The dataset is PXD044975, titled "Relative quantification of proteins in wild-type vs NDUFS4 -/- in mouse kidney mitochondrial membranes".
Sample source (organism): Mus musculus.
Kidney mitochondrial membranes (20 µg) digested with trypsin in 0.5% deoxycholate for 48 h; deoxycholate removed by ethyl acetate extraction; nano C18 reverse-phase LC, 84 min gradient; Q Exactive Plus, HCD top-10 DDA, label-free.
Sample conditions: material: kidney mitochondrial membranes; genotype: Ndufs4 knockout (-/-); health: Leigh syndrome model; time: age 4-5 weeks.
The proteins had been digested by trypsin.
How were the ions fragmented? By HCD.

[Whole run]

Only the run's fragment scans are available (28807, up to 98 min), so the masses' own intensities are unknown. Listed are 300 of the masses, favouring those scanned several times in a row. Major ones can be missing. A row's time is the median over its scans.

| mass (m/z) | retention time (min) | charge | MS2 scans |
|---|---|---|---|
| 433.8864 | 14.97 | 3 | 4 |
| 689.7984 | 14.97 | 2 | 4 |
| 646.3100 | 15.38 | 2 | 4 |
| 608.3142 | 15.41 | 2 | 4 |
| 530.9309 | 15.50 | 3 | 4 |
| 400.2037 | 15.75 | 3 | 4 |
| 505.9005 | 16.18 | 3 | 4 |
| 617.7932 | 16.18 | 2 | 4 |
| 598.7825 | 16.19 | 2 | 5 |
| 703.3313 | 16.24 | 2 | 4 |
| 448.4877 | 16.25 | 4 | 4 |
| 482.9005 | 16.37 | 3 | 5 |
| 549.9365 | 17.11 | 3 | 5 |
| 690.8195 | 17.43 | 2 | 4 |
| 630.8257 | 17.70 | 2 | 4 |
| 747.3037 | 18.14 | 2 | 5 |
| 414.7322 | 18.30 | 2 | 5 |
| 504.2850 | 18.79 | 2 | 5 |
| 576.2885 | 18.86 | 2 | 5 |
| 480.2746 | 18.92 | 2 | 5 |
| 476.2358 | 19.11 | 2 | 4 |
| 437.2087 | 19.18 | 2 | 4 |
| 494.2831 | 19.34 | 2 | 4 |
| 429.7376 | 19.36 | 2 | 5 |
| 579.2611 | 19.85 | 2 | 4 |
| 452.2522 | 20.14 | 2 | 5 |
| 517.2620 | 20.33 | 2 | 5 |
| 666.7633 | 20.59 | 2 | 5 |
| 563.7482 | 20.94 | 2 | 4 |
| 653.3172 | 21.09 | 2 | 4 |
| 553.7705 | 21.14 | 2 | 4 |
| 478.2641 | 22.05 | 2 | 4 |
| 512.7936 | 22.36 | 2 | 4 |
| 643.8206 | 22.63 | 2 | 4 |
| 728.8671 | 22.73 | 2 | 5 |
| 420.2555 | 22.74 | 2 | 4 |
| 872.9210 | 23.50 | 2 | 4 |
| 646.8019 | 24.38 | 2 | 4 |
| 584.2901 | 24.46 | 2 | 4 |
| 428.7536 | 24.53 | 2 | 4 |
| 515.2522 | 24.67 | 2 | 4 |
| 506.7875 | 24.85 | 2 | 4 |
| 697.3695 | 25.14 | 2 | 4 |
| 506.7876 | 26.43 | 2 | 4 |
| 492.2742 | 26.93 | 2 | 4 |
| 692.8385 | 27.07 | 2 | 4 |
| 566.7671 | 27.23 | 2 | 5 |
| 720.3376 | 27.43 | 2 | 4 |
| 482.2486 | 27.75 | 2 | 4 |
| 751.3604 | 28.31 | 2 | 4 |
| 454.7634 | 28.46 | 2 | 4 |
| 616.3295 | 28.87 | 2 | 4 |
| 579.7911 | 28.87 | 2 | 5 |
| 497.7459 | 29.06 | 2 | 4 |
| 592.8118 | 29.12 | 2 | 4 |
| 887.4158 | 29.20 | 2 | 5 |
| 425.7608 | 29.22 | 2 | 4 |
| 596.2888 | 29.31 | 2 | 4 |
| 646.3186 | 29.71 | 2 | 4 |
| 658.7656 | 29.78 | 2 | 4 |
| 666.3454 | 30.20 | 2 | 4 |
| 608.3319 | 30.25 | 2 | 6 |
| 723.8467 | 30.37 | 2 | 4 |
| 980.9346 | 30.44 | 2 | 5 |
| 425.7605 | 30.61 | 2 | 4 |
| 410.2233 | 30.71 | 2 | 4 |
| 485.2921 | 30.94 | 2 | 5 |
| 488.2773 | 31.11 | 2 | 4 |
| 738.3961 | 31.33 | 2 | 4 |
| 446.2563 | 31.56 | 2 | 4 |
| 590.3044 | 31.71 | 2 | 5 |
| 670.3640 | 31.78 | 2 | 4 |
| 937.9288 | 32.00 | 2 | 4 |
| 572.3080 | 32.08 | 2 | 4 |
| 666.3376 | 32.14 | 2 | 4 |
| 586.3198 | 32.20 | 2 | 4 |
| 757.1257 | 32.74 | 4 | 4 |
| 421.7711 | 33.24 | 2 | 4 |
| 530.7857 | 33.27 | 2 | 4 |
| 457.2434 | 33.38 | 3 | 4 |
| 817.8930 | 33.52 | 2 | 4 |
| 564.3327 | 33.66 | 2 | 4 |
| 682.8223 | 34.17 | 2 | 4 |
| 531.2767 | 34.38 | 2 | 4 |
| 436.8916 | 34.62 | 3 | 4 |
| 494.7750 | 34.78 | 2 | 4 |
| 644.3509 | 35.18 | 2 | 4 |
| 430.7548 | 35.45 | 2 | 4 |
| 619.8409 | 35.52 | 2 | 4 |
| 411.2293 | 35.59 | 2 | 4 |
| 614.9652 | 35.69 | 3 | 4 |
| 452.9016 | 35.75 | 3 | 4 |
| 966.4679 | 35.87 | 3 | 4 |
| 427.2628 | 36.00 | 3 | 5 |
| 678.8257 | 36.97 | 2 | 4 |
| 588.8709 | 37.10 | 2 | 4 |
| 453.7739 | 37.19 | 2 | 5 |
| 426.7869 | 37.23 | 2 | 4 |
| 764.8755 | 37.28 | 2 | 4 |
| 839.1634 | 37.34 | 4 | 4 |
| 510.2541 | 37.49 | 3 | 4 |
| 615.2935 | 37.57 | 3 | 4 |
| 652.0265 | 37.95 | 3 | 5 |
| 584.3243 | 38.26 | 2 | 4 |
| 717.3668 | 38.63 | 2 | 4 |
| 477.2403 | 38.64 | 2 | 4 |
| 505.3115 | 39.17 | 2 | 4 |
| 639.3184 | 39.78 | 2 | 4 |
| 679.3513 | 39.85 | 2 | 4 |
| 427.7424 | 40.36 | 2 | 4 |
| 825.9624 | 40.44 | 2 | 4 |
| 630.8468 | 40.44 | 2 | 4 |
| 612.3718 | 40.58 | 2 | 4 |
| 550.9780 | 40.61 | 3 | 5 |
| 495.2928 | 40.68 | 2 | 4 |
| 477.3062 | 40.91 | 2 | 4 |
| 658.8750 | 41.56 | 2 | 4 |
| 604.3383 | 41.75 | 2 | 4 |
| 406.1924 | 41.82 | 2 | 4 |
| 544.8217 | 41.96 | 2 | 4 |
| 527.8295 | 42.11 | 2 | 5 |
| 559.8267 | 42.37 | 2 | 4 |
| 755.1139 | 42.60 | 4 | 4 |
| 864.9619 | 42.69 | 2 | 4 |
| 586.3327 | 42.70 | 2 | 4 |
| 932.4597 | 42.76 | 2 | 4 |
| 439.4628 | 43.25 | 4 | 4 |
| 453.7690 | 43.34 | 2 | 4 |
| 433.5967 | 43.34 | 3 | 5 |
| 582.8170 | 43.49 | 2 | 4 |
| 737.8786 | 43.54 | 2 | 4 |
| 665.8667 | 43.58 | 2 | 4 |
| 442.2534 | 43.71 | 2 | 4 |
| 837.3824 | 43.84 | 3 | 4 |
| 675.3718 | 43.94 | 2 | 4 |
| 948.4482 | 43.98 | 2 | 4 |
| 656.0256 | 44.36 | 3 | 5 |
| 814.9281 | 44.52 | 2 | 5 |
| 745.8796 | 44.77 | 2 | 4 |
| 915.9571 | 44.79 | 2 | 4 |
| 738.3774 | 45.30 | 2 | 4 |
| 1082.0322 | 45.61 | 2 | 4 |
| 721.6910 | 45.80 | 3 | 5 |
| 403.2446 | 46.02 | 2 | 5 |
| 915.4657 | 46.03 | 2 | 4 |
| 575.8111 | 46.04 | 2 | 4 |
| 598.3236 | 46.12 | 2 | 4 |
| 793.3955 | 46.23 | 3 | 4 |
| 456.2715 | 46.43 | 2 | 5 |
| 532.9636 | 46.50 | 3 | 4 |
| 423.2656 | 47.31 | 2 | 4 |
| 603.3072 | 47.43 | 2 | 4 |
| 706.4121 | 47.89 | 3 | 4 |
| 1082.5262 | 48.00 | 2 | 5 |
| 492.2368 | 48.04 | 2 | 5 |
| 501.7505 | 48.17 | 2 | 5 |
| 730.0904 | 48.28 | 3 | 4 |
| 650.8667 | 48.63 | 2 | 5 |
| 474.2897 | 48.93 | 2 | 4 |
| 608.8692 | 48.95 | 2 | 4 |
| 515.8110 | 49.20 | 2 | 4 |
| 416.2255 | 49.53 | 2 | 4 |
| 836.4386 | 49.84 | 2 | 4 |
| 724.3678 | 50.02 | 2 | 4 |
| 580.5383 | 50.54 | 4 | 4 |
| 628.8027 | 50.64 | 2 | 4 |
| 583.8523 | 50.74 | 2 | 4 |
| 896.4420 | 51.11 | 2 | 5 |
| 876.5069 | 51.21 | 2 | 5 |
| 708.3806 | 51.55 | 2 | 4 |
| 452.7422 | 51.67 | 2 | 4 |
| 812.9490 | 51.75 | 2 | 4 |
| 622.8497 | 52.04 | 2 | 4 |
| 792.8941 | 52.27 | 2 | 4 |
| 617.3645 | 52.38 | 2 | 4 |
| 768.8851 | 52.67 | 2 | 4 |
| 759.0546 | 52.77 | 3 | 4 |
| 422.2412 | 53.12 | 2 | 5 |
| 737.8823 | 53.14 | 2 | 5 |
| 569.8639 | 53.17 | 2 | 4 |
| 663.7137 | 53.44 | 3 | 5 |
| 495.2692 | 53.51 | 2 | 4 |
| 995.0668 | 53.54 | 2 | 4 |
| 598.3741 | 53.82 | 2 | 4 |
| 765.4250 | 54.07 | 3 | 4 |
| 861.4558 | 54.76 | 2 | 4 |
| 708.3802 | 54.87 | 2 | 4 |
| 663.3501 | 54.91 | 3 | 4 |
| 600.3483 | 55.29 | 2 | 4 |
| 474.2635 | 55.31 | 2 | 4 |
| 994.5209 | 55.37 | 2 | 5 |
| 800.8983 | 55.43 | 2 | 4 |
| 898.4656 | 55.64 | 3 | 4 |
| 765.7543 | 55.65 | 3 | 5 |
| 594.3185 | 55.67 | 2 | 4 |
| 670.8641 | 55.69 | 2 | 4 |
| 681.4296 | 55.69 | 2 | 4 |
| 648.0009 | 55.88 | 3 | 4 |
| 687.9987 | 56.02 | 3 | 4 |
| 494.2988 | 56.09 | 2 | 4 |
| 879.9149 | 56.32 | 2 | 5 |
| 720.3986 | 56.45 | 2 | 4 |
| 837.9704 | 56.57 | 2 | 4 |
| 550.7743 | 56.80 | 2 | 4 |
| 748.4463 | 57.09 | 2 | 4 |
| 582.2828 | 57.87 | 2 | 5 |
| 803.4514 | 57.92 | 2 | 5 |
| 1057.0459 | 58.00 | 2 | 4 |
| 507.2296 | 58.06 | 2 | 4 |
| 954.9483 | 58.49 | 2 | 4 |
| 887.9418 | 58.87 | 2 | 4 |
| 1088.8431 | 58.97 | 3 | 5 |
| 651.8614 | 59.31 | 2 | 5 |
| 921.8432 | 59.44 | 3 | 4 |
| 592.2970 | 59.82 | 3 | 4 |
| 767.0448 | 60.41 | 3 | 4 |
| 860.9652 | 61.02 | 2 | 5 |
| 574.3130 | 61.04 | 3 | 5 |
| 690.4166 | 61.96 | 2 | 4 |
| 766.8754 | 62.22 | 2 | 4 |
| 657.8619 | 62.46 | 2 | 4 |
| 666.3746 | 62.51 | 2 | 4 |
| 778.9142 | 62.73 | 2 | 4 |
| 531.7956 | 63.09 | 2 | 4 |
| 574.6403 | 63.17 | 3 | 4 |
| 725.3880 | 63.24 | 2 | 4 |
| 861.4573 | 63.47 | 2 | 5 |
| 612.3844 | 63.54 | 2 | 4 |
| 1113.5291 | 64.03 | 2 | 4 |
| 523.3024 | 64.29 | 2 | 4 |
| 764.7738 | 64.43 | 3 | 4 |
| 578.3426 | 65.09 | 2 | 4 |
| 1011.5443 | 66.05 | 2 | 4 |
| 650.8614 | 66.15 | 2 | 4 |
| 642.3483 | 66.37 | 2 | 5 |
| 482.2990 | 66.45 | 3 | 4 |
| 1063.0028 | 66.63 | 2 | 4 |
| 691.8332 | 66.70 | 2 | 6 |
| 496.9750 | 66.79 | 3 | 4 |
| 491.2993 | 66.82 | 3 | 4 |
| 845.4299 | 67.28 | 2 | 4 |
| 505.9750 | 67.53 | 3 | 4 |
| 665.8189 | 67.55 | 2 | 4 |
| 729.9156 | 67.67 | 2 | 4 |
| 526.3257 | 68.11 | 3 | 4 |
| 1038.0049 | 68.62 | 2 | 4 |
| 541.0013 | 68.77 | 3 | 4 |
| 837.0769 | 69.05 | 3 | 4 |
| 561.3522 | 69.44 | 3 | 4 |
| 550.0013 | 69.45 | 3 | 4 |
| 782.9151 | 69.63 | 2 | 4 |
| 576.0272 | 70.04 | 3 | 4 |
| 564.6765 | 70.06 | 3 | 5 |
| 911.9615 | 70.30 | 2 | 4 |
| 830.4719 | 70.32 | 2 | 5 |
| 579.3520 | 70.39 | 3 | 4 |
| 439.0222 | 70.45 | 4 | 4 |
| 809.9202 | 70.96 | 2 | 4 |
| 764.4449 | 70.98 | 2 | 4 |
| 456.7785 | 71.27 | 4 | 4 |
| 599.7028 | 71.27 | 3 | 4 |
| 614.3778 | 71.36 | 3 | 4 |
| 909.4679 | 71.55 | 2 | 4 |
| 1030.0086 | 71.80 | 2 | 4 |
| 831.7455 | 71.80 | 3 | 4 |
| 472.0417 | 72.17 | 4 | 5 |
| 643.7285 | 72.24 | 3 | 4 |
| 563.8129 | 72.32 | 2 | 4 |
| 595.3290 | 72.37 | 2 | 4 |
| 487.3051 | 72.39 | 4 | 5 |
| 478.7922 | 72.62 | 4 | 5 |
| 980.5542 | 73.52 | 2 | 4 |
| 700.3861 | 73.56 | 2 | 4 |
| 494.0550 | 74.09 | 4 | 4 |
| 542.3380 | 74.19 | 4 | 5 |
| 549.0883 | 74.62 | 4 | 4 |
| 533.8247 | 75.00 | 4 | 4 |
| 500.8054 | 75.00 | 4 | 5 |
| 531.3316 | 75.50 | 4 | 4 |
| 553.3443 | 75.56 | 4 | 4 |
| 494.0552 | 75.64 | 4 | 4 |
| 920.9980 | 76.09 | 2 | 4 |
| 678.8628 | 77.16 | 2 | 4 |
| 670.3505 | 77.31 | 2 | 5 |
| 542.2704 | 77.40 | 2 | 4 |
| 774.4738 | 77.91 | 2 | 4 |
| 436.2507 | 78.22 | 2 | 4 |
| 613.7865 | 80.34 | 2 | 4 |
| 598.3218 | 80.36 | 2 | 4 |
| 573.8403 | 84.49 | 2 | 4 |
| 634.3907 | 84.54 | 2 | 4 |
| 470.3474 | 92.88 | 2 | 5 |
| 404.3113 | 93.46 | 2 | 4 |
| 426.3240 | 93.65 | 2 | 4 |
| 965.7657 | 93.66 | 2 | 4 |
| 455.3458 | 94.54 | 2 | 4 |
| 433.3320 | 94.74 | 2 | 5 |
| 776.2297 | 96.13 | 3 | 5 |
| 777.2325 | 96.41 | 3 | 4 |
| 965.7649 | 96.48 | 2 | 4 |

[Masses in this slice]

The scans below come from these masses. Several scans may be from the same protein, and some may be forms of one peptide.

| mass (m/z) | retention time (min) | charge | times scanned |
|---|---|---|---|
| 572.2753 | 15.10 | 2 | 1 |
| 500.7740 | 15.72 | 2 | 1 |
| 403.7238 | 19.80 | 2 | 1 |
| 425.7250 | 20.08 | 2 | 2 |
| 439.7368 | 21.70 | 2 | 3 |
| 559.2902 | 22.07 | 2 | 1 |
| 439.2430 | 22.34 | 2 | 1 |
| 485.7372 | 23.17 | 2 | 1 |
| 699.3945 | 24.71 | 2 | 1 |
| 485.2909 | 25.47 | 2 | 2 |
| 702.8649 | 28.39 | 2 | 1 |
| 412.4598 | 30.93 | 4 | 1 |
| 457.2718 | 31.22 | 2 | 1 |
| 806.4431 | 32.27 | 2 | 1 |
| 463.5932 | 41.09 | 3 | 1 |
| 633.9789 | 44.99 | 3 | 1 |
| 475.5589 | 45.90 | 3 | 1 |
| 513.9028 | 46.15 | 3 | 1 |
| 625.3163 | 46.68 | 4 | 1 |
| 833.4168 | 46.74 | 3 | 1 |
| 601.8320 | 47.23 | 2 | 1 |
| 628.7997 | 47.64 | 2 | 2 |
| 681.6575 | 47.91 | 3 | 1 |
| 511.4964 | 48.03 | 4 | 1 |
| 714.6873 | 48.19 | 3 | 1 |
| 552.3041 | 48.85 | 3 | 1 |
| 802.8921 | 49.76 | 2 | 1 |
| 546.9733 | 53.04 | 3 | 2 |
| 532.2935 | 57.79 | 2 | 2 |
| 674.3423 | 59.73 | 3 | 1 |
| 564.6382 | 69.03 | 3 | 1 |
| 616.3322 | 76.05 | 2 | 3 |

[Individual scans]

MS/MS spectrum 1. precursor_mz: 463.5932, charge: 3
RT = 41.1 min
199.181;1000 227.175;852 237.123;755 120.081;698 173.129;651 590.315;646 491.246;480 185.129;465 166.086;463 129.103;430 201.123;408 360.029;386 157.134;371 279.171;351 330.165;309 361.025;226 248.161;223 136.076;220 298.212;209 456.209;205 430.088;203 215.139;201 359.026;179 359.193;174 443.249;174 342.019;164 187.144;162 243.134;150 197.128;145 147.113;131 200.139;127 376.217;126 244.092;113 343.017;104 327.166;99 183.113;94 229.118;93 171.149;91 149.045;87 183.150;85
Peak assignments: 147.113 y1 +K, 248.161 y2 +T, 376.217 y3 +Q, 491.246 y4 +D, 590.315 y5 +V, 201.123 b2 +TV, 330.165 b3 +E, 443.249 b4 +L, 129.103 y1-H2O, 359.193 y3-NH3, 237.123 y4-H2O++, 183.113 b2-H2O, 173.129 a2
Top candidate: TVELLSGVVDQTK (0.99)

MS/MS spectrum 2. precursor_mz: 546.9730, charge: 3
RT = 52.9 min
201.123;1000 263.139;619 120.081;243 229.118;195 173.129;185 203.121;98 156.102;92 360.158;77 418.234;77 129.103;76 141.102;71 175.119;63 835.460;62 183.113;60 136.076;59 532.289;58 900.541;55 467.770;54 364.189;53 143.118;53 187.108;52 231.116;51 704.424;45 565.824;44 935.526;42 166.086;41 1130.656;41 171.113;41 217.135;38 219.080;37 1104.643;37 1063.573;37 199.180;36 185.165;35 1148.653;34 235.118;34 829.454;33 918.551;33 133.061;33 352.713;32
Peak assignments: 166.086 y1 +F, 263.139 y2 +P, 364.189 y3 +T, 229.118 b2 +DI, 360.158 b3 +M, 829.454 b7, 1063.573 b9 +PH, 532.289 b9++, 201.123 a2, 203.121 int MV-CO, 231.116 int MV, 235.118 int PH, 120.081 Imm-F
Top candidate: DIMVTIRPHVLTPF (0.99)

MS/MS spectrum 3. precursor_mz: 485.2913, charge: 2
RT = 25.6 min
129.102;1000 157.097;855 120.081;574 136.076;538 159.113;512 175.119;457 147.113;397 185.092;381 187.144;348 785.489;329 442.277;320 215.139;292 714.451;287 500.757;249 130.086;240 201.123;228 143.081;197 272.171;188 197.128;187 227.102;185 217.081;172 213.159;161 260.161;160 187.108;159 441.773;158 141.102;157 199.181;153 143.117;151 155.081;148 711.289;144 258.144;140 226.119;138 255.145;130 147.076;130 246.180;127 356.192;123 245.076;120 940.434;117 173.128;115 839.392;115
Peak assignments: 147.113 y1 +K, 246.180 y2 +V, 714.451 y7, 785.489 y8 +A, 441.773 y9++ +P, 185.092 b2 +SP, 129.102 y1-H2O, 130.086 y1-NH3, 157.097 a2, 226.119 int PAG, 356.192 int AGVQ
Top candidate: SPAGVQALVK (0.99)

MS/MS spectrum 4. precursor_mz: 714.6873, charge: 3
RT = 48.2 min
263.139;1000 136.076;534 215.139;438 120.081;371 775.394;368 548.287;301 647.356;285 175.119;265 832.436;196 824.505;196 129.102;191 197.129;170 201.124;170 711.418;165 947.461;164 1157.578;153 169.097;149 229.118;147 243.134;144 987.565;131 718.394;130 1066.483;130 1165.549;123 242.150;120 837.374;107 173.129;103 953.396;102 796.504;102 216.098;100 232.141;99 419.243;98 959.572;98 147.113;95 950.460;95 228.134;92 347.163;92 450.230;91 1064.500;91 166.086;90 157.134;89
Peak assignments: 175.119 y1 +R, 419.243 y3 +MI, 548.287 y4 +E, 647.356 y5 +V, 718.394 y6 +A, 832.436 y7 +N, 947.461 y8 +D, 950.460 y17++, 243.134 b2 +EI, 837.374 b8-H2O, 1064.500 b10-H2O, 215.139 a2
Top candidate: EISGTHTEINLDNAVEMIR (0.90)

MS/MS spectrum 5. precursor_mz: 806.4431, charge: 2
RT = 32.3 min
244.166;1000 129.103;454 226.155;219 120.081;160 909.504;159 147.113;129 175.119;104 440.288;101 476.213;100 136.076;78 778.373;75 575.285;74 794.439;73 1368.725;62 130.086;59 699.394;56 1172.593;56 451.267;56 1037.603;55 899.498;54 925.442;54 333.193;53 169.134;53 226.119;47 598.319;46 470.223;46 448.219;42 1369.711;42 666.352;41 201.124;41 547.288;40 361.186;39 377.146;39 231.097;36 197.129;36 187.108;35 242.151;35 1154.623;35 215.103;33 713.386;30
Peak assignments: 147.113 y1 +K, 244.166 y2 +P, 440.288 y4 +PV, 713.386 y7 +GSE, 909.504 y9 +PV, 1037.603 y10 +K, 699.394 y14++, 215.103 b2 +VD, 476.213 b5 +FGG, 575.285 b6 +V, 899.498 b9 +KPV, 1172.593 b12 +GSE, 1368.725 b14 +PV, 129.103 y1-H2O, 130.086 y1-NH3, 226.155 y2-H2O, 794.439 y8-H2O, 187.108 a2, 448.219 a5, 547.288 a6, 169.134 int PV-CO, 197.129 int PV, 361.186 int FGGV, 377.146 int DFGG, 470.223 int PVGSE, 120.081 Imm-F
Top candidate: VDFGGVKPVGSEPVPK (0.99)

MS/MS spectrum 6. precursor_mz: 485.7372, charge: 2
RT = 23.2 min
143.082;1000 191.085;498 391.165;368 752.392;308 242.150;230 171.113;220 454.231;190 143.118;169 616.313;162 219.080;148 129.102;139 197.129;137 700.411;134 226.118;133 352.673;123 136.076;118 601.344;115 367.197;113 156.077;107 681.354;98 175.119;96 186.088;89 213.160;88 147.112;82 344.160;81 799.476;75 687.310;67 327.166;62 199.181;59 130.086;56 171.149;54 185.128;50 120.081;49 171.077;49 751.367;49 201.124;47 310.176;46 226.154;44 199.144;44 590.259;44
Peak assignments: 147.112 y1 +K, 310.176 y2 +Y, 367.197 y3 +G, 454.231 y4 +S, 681.354 y6 +NI, 752.392 y7 +A, 219.080 b2 +SM, 129.102 y1-H2O, 130.086 y1-NH3, 191.085 a2, 136.076 Imm-Y
Top candidate: SMANISGYK (0.99)

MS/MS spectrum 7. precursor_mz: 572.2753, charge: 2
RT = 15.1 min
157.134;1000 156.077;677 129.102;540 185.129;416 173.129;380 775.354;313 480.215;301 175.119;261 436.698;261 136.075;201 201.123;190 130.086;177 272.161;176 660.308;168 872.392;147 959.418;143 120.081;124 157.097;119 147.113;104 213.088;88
Peak assignments: 156.077 y1 +H, 660.308 y5, 872.392 y7 +PD, 436.698 y7++, 959.418 y8 +S, 480.215 y8++, 185.129 b2 +AI, 272.161 b3 +S, 157.134 a2, 173.129 int IS-CO, 201.123 int IS, 213.088 int PD, 120.081 Imm-F
Top candidate: AISPDKDNFH (0.80)

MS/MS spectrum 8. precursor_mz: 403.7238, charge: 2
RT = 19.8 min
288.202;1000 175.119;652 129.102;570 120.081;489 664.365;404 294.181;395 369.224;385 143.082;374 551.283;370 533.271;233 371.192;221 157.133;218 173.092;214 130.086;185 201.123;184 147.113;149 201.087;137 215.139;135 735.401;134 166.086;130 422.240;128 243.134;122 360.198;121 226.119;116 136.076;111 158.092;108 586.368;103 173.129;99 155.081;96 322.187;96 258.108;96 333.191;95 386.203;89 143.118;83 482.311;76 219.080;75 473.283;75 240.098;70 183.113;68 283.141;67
Peak assignments: 147.113 y1 +K, 294.181 y2 +F, 422.240 y3 +Q, 551.283 y4 +E, 664.365 y5 +L, 735.401 y6 +A, 143.082 b2 +AA, 129.102 y1-H2O, 130.086 y1-NH3, 533.271 y4-H2O, 371.192 int LEQ, 120.081 Imm-F
Top candidate: AALEQFK (0.99)

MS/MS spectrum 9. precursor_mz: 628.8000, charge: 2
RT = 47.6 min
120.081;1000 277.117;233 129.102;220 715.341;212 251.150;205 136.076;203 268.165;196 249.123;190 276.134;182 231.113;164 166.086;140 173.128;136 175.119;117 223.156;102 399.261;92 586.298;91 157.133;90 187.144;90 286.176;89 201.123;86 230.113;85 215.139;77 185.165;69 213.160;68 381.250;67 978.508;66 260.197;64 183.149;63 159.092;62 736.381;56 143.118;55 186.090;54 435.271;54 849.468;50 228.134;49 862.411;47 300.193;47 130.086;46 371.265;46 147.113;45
Peak assignments: 166.086 y1 +F, 251.150 b2 +HL, 586.298 b5 +TYA, 715.341 b6 +E, 862.411 b7 +F, 276.134 y2-H2O, 277.117 y2-NH3, 223.156 a2, 187.144 int LT-CO, 215.139 int LT, 230.113 int TQ, 231.113 int FT-H2O, 249.123 int FT, 120.081 Imm-F, 136.076 Imm-Y
Top candidate: HLTYAEFTQF (0.99)

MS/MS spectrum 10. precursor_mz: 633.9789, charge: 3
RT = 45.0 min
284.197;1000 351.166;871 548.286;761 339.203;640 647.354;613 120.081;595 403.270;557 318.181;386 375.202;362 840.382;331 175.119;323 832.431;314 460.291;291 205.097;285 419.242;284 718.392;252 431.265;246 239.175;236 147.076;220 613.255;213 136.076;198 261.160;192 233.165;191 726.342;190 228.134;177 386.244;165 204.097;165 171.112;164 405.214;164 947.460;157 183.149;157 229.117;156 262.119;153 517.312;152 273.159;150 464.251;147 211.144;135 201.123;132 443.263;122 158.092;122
Compared with scan 4, the neutral mass is about 242.13 Da lighter. Recurring here: scan 4's y1, y3, y4, y5, y6, y7 and y8.
Peak assignments: 175.119 y1 +R, 419.242 y3 +MI, 548.286 y4 +E, 647.354 y5 +V, 718.392 y6 +A, 832.431 y7 +N, 947.460 y8 +D, 613.255 b6, 726.342 b7 +I, 840.382 b8 +N, 158.092 y1-NH3
Top candidate: SGTHTEINLDNAVEMIR (0.99)

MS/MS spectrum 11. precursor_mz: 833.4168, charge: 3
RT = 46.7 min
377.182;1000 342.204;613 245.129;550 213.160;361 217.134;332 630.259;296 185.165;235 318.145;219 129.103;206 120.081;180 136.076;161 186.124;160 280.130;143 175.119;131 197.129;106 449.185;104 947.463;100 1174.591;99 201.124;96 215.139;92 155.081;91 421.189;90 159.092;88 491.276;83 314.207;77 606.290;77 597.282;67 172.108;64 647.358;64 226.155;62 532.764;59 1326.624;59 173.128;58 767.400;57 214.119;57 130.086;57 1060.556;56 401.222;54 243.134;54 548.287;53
Compared with scan 4, the neutral mass is about 356.19 Da heavier. Shared peaks include scan 4's y1, y4, y5 and y8.
Peak assignments: 175.119 y1 +R, 548.287 y4 +EMI, 647.358 y5 +V, 947.463 y8 +DNA, 1060.556 y9 +L, 1174.591 y10 +N, 226.155 b2 +KP, 606.290 b11++, 532.764 b10-H2O++, 597.282 b11-H2O++
Top candidate: KPMEISGTHTEINLDNAVEMIR (0.90)

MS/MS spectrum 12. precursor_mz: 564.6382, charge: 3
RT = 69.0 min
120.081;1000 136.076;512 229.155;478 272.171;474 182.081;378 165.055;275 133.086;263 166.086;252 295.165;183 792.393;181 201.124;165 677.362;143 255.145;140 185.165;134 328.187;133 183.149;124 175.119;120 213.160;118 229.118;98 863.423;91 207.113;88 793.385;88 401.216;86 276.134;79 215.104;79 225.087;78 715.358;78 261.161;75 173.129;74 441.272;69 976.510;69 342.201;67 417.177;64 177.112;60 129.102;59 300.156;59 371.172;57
Peak assignments: 175.119 y1 +R, 272.171 y2 +P, 401.216 y3 +E, 677.362 y5 +LY, 792.393 y6 +D, 863.423 y7 +A, 976.510 y8 +L, 215.104 b2 +VD, 328.187 b3 +I, 441.272 b4 +L, 255.145 y2-NH3, 201.124 int DI-CO, 229.118 int DI, 261.161 int LF, 276.134 int FQ, 300.156 int LAD, 342.201 int DIL, 120.081 Imm-F, 136.076 Imm-Y
Top candidate: VDILFQLADLYEPR (0.99)

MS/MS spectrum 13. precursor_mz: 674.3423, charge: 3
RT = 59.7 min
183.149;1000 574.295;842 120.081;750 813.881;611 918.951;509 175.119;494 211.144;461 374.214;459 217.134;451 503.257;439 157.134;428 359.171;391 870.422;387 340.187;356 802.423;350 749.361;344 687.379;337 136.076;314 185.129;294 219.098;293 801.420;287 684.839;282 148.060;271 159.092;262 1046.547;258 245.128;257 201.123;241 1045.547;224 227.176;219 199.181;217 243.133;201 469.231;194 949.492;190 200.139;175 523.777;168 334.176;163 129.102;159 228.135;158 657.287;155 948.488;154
Peak assignments: 175.119 y1 +R, 374.214 y3 +AQ, 503.257 y4 +E, 574.295 y5 +A, 687.379 y6 +L, 801.420 y7 +N, 948.488 y8 +F, 1045.547 y9 +P, 749.361 y13++, 813.881 y14++ +E, 870.422 y15++ +L, 918.951 y16++ +P, 185.129 b2 +IA, 157.134 a2, 183.149 int PL-CO, 200.139 int NL-CO, 211.144 int PL, 217.134 int PF-CO, 228.135 int NL, 243.133 int LE, 245.128 int PF, 340.187 int PLE, 359.171 int PFN, 120.081 Imm-F, 1046.547 y9 13C
Top candidate: IAPLEEGMLPFNLAEAQR and a sodium ion in place of a proton (+21.982 Da), position not fixed by the fragments (0.90)

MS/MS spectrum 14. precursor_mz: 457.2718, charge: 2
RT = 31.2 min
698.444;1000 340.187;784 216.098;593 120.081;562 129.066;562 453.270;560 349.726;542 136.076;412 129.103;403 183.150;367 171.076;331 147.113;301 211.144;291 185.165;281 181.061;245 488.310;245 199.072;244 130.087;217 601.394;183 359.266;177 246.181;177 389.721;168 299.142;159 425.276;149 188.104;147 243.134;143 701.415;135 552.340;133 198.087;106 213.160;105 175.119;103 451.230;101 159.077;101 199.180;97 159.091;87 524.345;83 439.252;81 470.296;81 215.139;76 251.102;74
Peak assignments: 147.113 y1 +K, 246.181 y2 +V, 359.266 y3 +I, 488.310 y4 +E, 601.394 y5 +L, 698.444 y6 +P, 349.726 y6++, 216.098 b2 +TN, 129.103 y1-H2O, 130.087 y1-NH3, 470.296 y4-H2O, 198.087 b2-H2O, 199.072 b2-NH3, 188.104 a2, 340.187 int PLE, 453.270 int PLEI, 552.340 int PLEIV
Top candidate: TNPLEIVK (0.99)

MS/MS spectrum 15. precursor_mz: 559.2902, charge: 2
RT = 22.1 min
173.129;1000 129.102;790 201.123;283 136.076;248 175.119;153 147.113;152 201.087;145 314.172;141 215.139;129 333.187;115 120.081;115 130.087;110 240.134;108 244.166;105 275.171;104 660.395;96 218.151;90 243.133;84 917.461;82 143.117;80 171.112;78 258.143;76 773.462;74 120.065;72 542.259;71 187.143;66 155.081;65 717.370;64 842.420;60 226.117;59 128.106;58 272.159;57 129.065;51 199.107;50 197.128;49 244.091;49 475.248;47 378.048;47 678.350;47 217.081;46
Peak assignments: 275.171 y3 +KAG, 475.248 y5 +AE, 717.370 y7 +LE, 917.461 y9 +AE, 201.123 b2 +TV, 272.159 b3 +A, 129.065 y2-H2O, 258.143 y3-NH3, 173.129 a2, 244.166 a3, 314.172 int AEL
Top candidate: TVAELEAEKAG (0.99)

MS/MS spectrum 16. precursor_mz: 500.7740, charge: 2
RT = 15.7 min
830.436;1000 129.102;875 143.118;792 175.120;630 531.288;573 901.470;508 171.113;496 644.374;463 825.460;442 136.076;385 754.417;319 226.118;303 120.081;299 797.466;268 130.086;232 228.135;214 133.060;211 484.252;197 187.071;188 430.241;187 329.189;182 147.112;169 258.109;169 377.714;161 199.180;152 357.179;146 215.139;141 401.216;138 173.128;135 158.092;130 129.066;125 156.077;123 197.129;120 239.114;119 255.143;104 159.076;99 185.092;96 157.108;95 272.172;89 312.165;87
Peak assignments: 175.120 y1 +R, 272.172 y2 +P, 329.189 y3 +G, 430.241 y4 +T, 531.288 y5 +T, 644.374 y6 +I, 830.436 y8 +GE, 901.470 y9 +A, 171.113 b2 +VA, 228.135 b3 +G, 357.179 b4 +E, 157.108 y1-H2O, 158.092 y1-NH3, 255.143 y2-NH3, 312.165 y3-NH3, 143.118 a2, 129.066 int AG, 159.076 int TG, 187.071 int GE, 197.129 int IT-H2O, 215.139 int IT, 258.109 int AGE
Top candidate: VAGEITTGPR (0.99)

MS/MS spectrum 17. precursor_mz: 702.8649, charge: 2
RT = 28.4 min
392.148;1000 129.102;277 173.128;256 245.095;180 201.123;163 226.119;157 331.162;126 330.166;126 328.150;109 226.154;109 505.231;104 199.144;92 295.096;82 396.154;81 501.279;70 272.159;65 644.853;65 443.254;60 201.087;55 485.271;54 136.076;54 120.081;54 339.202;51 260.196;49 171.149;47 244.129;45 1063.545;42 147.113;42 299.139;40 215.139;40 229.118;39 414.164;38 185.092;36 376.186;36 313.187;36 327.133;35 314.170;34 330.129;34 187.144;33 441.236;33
Peak assignments: none made
Top candidate: not identified

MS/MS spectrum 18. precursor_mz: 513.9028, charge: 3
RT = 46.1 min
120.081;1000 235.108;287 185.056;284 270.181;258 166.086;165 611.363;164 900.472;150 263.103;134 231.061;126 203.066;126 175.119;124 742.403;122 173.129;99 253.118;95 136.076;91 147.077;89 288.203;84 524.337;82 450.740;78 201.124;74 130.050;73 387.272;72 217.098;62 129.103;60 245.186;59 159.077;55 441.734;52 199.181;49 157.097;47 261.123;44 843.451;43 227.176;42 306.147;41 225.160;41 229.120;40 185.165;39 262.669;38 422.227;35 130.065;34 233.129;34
Peak assignments: 175.119 y1 +R, 288.203 y2 +I, 387.272 y3 +V, 262.669 y4++ +H, 611.363 y5 +S, 742.403 y6 +M, 843.451 y7 +T, 422.227 y7++, 900.472 y8 +G, 450.740 y8++, 231.061 b2 +DD, 441.734 y8-H2O++, 203.066 a2, 159.077 int GT, 235.108 int DF-CO, 263.103 int DF, 306.147 int FGT, 120.081 Imm-F
Top candidate: DDFDFGTMSHVIR (0.99)

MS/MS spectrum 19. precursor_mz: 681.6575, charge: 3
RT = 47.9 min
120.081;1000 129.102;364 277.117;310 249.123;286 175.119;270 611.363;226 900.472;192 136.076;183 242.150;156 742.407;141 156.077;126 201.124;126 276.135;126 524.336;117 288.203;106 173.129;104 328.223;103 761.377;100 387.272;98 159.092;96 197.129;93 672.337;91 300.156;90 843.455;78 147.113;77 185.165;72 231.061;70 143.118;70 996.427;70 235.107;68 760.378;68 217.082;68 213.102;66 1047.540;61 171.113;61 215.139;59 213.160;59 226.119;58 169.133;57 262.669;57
Against scan 18, this peptide measures about 503.26 Da heavier. Shared peaks include that scan's y1, y2, y3, y4++, y5, y6, y7 and y8.
Peak assignments: 175.119 y1 +R, 288.203 y2 +I, 387.272 y3 +V, 524.336 y4 +H, 262.669 y4++, 611.363 y5 +S, 742.407 y6 +M, 843.455 y7 +T, 900.472 y8 +G, 1047.540 y9 +F, 277.117 b2 +FE, 996.427 b8, 249.123 a2, 185.165 int VI-CO, 213.160 int VI, 231.061 int DD, 120.081 Imm-F
Top candidate: FEVKDDFDFGTMSHVIR (0.99)

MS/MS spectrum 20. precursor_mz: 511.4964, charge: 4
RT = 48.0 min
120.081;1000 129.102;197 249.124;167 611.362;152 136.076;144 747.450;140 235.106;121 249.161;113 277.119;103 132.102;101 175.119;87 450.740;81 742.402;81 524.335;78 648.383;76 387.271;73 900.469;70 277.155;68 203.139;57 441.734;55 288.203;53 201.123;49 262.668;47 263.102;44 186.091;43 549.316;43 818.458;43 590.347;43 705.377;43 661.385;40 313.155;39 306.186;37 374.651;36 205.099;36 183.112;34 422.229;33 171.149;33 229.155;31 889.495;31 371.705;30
Same neutral mass as scan 19, at another charge and at about the same time. The peaks in common include scan 19's y1, y2, y3, y4, y4++, y5, y6 and y8.
Peak assignments: 175.119 y1 +R, 288.203 y2 +I, 387.271 y3 +V, 524.335 y4 +H, 262.668 y4++, 611.362 y5 +S, 306.186 y5++, 742.402 y6 +M, 371.705 y6++, 422.229 y7++ +T, 900.469 y8 +G, 450.740 y8++, 277.119 b2 +FE, 441.734 y8-H2O++, 249.124 a2, 205.099 int FG, 235.106 int DF-CO, 263.102 int DF, 120.081 Imm-F
Top candidate: FEVKDDFDFGTMSHVIR (0.99)

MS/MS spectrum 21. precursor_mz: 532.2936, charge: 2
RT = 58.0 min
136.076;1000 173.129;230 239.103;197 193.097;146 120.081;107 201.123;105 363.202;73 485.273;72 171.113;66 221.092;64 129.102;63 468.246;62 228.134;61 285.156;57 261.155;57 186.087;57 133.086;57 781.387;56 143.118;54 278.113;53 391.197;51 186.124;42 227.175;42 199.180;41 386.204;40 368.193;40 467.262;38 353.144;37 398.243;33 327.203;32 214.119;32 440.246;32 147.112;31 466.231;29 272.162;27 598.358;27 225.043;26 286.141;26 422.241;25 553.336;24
Peak assignments: 239.103 y2 +YG, 353.144 y4 +GG, 466.231 y5 +L, 201.123 b2 +SL, 272.162 b3 +A, 386.204 b4 +N, 485.273 b5 +V, 598.358 b6 +I, 221.092 y2-H2O, 278.113 y3-H2O, 368.193 b4-H2O, 467.262 b5-H2O, 468.246 b5-NH3, 173.129 a2, 143.118 int LG-CO, 171.113 int LG, 186.087 int AN, 186.124 int NV-CO, 199.180 int IL-CO, 214.119 int NV, 227.175 int IL, 228.134 int LGG, 285.156 int ANV, 327.203 int NVI, 391.197 int LGGY, 398.243 int LANV, 136.076 Imm-Y
Top candidate: SLANVILGGYG (0.99)

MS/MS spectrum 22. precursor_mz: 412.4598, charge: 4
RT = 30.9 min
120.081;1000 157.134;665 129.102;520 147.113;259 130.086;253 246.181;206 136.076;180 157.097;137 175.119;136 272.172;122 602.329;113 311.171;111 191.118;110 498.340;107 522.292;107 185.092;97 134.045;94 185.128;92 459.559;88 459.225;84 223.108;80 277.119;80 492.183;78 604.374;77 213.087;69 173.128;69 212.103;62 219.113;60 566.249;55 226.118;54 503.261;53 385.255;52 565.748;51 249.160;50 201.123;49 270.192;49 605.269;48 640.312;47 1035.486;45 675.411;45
Peak assignments: 147.113 y1 +K, 246.181 y2 +V, 522.292 y4 +FE, 1035.486 y8, 459.225 y11+++ +PDK, 185.128 b2 +AI, 129.102 y1-H2O, 130.086 y1-NH3, 157.134 a2, 157.097 int SP-CO, 173.128 int IS-CO, 185.092 int SP, 201.123 int IS, 213.087 int PD, 277.119 int FE, 120.081 Imm-F, 459.559 y11+++ 13C
Top candidate: AISPDKDNFHFEVK (0.90)

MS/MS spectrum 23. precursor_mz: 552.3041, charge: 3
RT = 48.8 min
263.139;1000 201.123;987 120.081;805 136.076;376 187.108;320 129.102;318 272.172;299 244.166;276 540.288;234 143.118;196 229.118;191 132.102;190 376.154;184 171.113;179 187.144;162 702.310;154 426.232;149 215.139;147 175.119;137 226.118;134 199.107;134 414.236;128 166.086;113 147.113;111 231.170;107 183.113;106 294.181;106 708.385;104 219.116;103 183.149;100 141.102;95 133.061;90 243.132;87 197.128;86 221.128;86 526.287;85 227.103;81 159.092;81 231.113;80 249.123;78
Compared with scan 2, the neutral mass is about 15.99 Da heavier. Recurring here: scan 2's b2, y1 and y2. Moved by the same mass, divided by the ion's charge: scan 2's b3 to 376.154, b9++ to 540.288.
Peak assignments: 166.086 y1 +F, 263.139 y2 +P, 229.118 b2 +DI, 376.154 b3 +M(+15.99), 540.288 b9++, 201.123 a2, 171.113 int TP-CO, 187.144 int TI-CO, 197.128 int TI-H2O, 199.107 int TP, 215.139 int TI, 120.081 Imm-F
Top candidate: DIM(+15.99)VTIRPHVLTPF (0.65)

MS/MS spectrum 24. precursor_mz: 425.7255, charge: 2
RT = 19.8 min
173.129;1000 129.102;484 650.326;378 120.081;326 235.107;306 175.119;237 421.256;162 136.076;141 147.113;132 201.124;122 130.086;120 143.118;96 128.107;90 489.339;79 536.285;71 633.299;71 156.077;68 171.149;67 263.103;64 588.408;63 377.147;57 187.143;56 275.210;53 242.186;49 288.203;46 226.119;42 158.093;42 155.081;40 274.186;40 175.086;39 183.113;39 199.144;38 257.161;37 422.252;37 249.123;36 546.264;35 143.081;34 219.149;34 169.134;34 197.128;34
Peak assignments: 175.119 y1 +R, 274.186 y2 +V, 421.256 y3 +F, 536.285 y4 +D, 650.326 y5 +N, 201.124 b2 +TV, 158.093 y1-NH3, 257.161 y2-NH3, 633.299 y5-NH3, 183.113 b2-H2O, 173.129 a2, 235.107 int DF-CO, 263.103 int DF, 377.147 int NDF, 120.081 Imm-F
Top candidate: TVNDFVR (0.99)

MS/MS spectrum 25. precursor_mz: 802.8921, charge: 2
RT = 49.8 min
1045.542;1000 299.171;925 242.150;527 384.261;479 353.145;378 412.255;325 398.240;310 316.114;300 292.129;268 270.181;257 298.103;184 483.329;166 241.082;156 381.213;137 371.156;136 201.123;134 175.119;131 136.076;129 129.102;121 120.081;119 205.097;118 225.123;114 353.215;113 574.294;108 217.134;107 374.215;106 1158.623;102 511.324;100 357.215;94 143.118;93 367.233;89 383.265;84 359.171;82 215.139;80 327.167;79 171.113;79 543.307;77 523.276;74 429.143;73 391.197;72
Against scan 13, this peptide measures about 416.24 Da lighter. Recurring here: scan 13's y1, y3, y5 and y9.
Peak assignments: 175.119 y1 +R, 374.215 y3 +AQ, 574.294 y5 +AE, 1045.542 y9, 523.276 y9++, 1158.623 y10 +L, 316.114 b3 +EEG, 241.082 b2-H2O, 298.103 b3-H2O, 429.143 b4-H2O, 299.171 int NLA, 359.171 int PFN, 120.081 Imm-F
Top candidate: EEGMLPFNLAEAQR (0.90)

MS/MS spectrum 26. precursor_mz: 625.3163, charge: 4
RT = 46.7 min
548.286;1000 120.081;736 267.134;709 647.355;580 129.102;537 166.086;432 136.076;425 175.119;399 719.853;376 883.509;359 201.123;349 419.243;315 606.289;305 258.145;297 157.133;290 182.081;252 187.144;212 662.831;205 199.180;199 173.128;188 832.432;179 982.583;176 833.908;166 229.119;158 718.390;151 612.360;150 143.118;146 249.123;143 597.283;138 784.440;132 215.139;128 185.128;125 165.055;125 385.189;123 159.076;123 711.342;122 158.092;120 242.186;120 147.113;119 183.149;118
The same neutral mass as scan 11, at another charge and at about the same time. Shared peaks include that scan's b11++, y1, y4 and y5.
Peak assignments: 175.119 y1 +R, 419.243 y3 +MI, 548.286 y4 +E, 647.355 y5 +V, 718.390 y6 +A, 832.432 y7 +N, 606.289 b11++, 662.831 b12++ +I, 719.853 b13++ +N, 833.908 b15++ +LD, 158.092 y1-NH3, 597.283 b11-H2O++, 711.342 b13-NH3++, 258.145 int ISG
Top candidate: KPMEISGTHTEINLDNAVEMIR (0.90)

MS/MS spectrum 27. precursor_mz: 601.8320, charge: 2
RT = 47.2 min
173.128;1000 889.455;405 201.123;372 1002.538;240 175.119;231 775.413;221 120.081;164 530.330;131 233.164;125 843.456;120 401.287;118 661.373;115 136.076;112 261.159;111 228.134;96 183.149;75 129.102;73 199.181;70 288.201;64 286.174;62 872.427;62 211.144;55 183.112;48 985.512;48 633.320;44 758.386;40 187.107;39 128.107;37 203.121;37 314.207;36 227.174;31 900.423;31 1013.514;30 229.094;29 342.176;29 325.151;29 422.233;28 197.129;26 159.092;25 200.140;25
Peak assignments: 175.119 y1 +R, 288.201 y2 +I, 401.287 y3 +L, 530.330 y4 +E, 661.373 y5 +M, 775.413 y6 +N, 889.455 y7 +N, 1002.538 y8 +L, 201.123 b2 +SL, 314.207 b3 +L, 758.386 y6-NH3, 872.427 y7-NH3, 985.512 y8-NH3, 183.112 b2-H2O, 173.128 a2, 199.181 int LL-CO, 200.140 int LN-CO, 227.174 int LL, 228.134 int LN, 229.094 int NN, 342.176 int LNN
Top candidate: SLLNNMELIR (0.99)

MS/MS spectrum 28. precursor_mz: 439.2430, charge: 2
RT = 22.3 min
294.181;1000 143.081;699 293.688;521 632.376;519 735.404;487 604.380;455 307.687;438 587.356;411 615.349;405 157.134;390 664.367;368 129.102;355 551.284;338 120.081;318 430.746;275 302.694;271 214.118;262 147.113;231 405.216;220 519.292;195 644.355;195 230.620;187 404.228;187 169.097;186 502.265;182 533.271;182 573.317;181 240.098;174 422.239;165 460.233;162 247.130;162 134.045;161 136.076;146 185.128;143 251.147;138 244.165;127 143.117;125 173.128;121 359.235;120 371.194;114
Compared with scan 8, the neutral mass is about 71.04 Da heavier. Recurring here: scan 8's b2, y1, y2, y3, y4, y5 and y6.
Peak assignments: 147.113 y1 +K, 294.181 y2 +F, 422.239 y3 +Q, 551.284 y4 +E, 664.367 y5 +L, 735.404 y6 +A, 143.081 b2 +AA, 214.118 b3 +A, 129.102 y1-H2O, 404.228 y3-H2O, 405.216 y3-NH3, 533.271 y4-H2O, 371.194 int LEQ, 120.081 Imm-F
Top candidate: AAALEQFK (0.99)

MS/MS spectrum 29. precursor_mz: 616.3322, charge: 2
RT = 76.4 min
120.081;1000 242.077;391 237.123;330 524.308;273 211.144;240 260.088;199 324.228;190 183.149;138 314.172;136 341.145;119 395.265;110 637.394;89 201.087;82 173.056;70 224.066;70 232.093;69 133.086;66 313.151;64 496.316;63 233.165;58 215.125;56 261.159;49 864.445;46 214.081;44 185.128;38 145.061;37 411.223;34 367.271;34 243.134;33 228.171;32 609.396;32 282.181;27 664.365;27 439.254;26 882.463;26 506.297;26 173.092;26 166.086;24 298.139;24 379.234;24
Peak assignments: 237.123 y2 +FA, 173.056 b2 +DG, 260.088 b3 +S, 882.463 b9, 242.077 b3-H2O, 341.145 b4-H2O, 664.365 b7-H2O, 864.445 b9-H2O, 145.061 a2, 232.093 a3, 173.092 int AE-CO, 183.149 int PL-CO, 185.128 int LA, 201.087 int AE, 211.144 int PL, 233.165 int IF-CO, 243.134 int EI, 261.159 int IF, 314.172 int LAE, 324.228 int PLL, 395.265 int PLLA, 524.308 int PLLAE, 637.394 int PLLAEI, 120.081 Imm-F
Top candidate: DGSVPLLAEIFA (0.70)

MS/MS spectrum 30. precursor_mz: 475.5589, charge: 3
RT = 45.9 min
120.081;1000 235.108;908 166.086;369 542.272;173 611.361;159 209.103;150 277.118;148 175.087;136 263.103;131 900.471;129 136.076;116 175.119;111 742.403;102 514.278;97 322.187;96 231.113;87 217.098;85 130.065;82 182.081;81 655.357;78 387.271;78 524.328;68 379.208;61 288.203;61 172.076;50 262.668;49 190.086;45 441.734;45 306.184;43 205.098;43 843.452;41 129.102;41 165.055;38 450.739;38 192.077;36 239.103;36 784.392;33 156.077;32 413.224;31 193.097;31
Relative to scan 18, the neutral mass is about 115.03 Da lighter. Recurring here: scan 18's y2, y3, y4++, y5, y6, y7, y8 and y8++.
Peak assignments: 175.119 y1 +R, 288.203 y2 +I, 387.271 y3 +V, 524.328 y4 +H, 262.668 y4++, 611.361 y5 +S, 306.184 y5++, 742.403 y6 +M, 843.452 y7 +T, 900.471 y8 +G, 450.739 y8++, 263.103 b2 +DF, 413.224 y7-H2O++, 441.734 y8-H2O++, 235.108 a2, 205.098 int FG, 120.081 Imm-F
Top candidate: DFDFGTMSHVIR (0.99)

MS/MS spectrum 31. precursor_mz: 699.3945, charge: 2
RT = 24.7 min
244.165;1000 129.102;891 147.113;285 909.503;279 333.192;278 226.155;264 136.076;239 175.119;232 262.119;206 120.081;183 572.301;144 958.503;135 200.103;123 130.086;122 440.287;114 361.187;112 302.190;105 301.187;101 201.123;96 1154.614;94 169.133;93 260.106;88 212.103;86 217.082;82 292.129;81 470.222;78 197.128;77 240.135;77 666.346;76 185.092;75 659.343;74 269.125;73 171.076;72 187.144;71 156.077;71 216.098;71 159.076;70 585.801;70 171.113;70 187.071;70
Compared with scan 5, this peptide measures about 214.10 Da lighter. Shared peaks include scan 5's y1, y2, y4 and y9. Moved by the same mass: that scan's b5 to 262.119 (b3 here), b6 to 361.187 (b4 here), b12 to 958.503 (b10 here), b14 to 1154.614 (b12 here).
Peak assignments: 147.113 y1 +K, 244.165 y2 +P, 440.287 y4 +PV, 909.503 y9, 262.119 b3 +FGG, 361.187 b4 +V, 958.503 b10, 1154.614 b12 +PV, 129.102 y1-H2O, 130.086 y1-NH3, 226.155 y2-H2O, 333.192 a4, 470.222 int PVGSE, 120.081 Imm-F
Top candidate: FGGVKPVGSEPVPK (0.90)

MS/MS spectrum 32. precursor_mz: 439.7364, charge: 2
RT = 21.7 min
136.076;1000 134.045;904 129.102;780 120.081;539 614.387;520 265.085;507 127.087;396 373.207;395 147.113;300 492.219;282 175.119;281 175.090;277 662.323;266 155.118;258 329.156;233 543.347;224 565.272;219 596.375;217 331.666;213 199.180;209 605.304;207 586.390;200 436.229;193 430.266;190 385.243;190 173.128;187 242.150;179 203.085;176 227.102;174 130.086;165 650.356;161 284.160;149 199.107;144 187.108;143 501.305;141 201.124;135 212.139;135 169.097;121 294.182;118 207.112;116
Peak assignments: 134.045 y1 +D, 265.085 y2 +M, 430.266 b4, 543.347 b5 +L, 614.387 b6 +A, 212.139 b2-H2O, 596.375 b6-H2O, 586.390 a6, 385.243 int TVLA
Top candidate: KTTVLAMD (0.98)

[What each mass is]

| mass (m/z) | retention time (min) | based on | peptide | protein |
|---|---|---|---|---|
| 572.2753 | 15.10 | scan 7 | AISPDKDNFH (uncertain) | Nnt, if the peptide is right |
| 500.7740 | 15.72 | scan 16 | VAGEITTGPR | Slc25a13 (or a close relative) |
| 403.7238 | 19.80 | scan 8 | AALEQFK | Nnt |
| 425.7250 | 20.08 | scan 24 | TVNDFVR | Slc25a13 (or a close relative) |
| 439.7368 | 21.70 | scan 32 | KTTVLAMD | Nnt |
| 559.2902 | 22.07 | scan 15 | TVAELEAEKAG | Nnt |
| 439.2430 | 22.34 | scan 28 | AAALEQFK | Nnt |
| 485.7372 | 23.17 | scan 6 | SMANISGYK | Nnt |
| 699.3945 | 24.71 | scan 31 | FGGVKPVGSEPVPK | Slc25a13 |
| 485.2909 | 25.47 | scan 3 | SPAGVQALVK | Nnt |
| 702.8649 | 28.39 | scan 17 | unknown | - |
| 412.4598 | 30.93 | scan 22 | AISPDKDNFHFEVK | Nnt |
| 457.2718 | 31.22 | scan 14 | TNPLEIVK | Slc25a13 (or a close relative) |
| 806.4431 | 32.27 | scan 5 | VDFGGVKPVGSEPVPK | Slc25a13 |
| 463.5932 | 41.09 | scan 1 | TVELLSGVVDQTK | Slc25a13 |
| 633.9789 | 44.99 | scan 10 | SGTHTEINLDNAVEMIR | Nnt |
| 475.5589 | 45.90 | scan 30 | DFDFGTMSHVIR | Nnt |
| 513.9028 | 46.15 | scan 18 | DDFDFGTMSHVIR | Nnt |
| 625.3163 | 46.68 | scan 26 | KPMEISGTHTEINLDNAVEMIR | Nnt |
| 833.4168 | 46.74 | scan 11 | KPMEISGTHTEINLDNAVEMIR | Nnt |
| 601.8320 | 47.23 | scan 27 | SLLNNMELIR | Slc25a13 |
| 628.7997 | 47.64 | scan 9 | HLTYAEFTQF | Slc25a13 |
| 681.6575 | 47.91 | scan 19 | FEVKDDFDFGTMSHVIR | Nnt |
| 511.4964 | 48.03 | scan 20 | FEVKDDFDFGTMSHVIR | Nnt |
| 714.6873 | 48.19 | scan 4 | EISGTHTEINLDNAVEMIR | Nnt |
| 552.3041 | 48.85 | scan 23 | DIM(+15.99)VTIRPHVLTPF (uncertain) | Slc25a13, if the peptide is right |
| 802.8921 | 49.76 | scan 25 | EEGMLPFNLAEAQR | Slc25a13 |
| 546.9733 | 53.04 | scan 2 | DIMVTIRPHVLTPF | Slc25a13 |
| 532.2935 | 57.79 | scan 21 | SLANVILGGYG | Nnt |
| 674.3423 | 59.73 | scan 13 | IAPLEEGMLPFNLAEAQR with a sodium ion in place of a proton (+21.982 Da); the site is not settled | Slc25a13 |
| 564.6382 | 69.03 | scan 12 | VDILFQLADLYEPR | Slc25a13 |
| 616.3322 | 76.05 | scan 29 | DGSVPLLAEIFA (uncertain) | Slc25a13, if the peptide is right |

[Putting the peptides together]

- Scans 1, 2, 5, 9, 12, 13, 14, 16, 24, 25, 27 and 31: 12 peptides of Electrogenic aspartate/glutamate antiporter SLC25A13, mitochondrial (Slc25a13, Q9QXX4). These scans cover residues 57-69, 145-154, 185-198, 225-234, 269-282, 293-310, 411-417, 447-454, 459-468 and 610-625 of its 676 residues. 3 of the peptides could also come from a close relative. Scans 23 and 29 may belong here too.
- Scans 3, 4, 6, 8, 10, 11, 15, 18, 19, 20, 21, 22, 26, 28, 30 and 32: 14 peptides of NAD(P) transhydrogenase, mitochondrial (Nnt, Q61941). These scans cover residues 75-84, 171-178, 194-202, 260-267, 398-424, 454-464, 883-893 and 901-922 of its 1086 residues. Scan 7 may belong here too.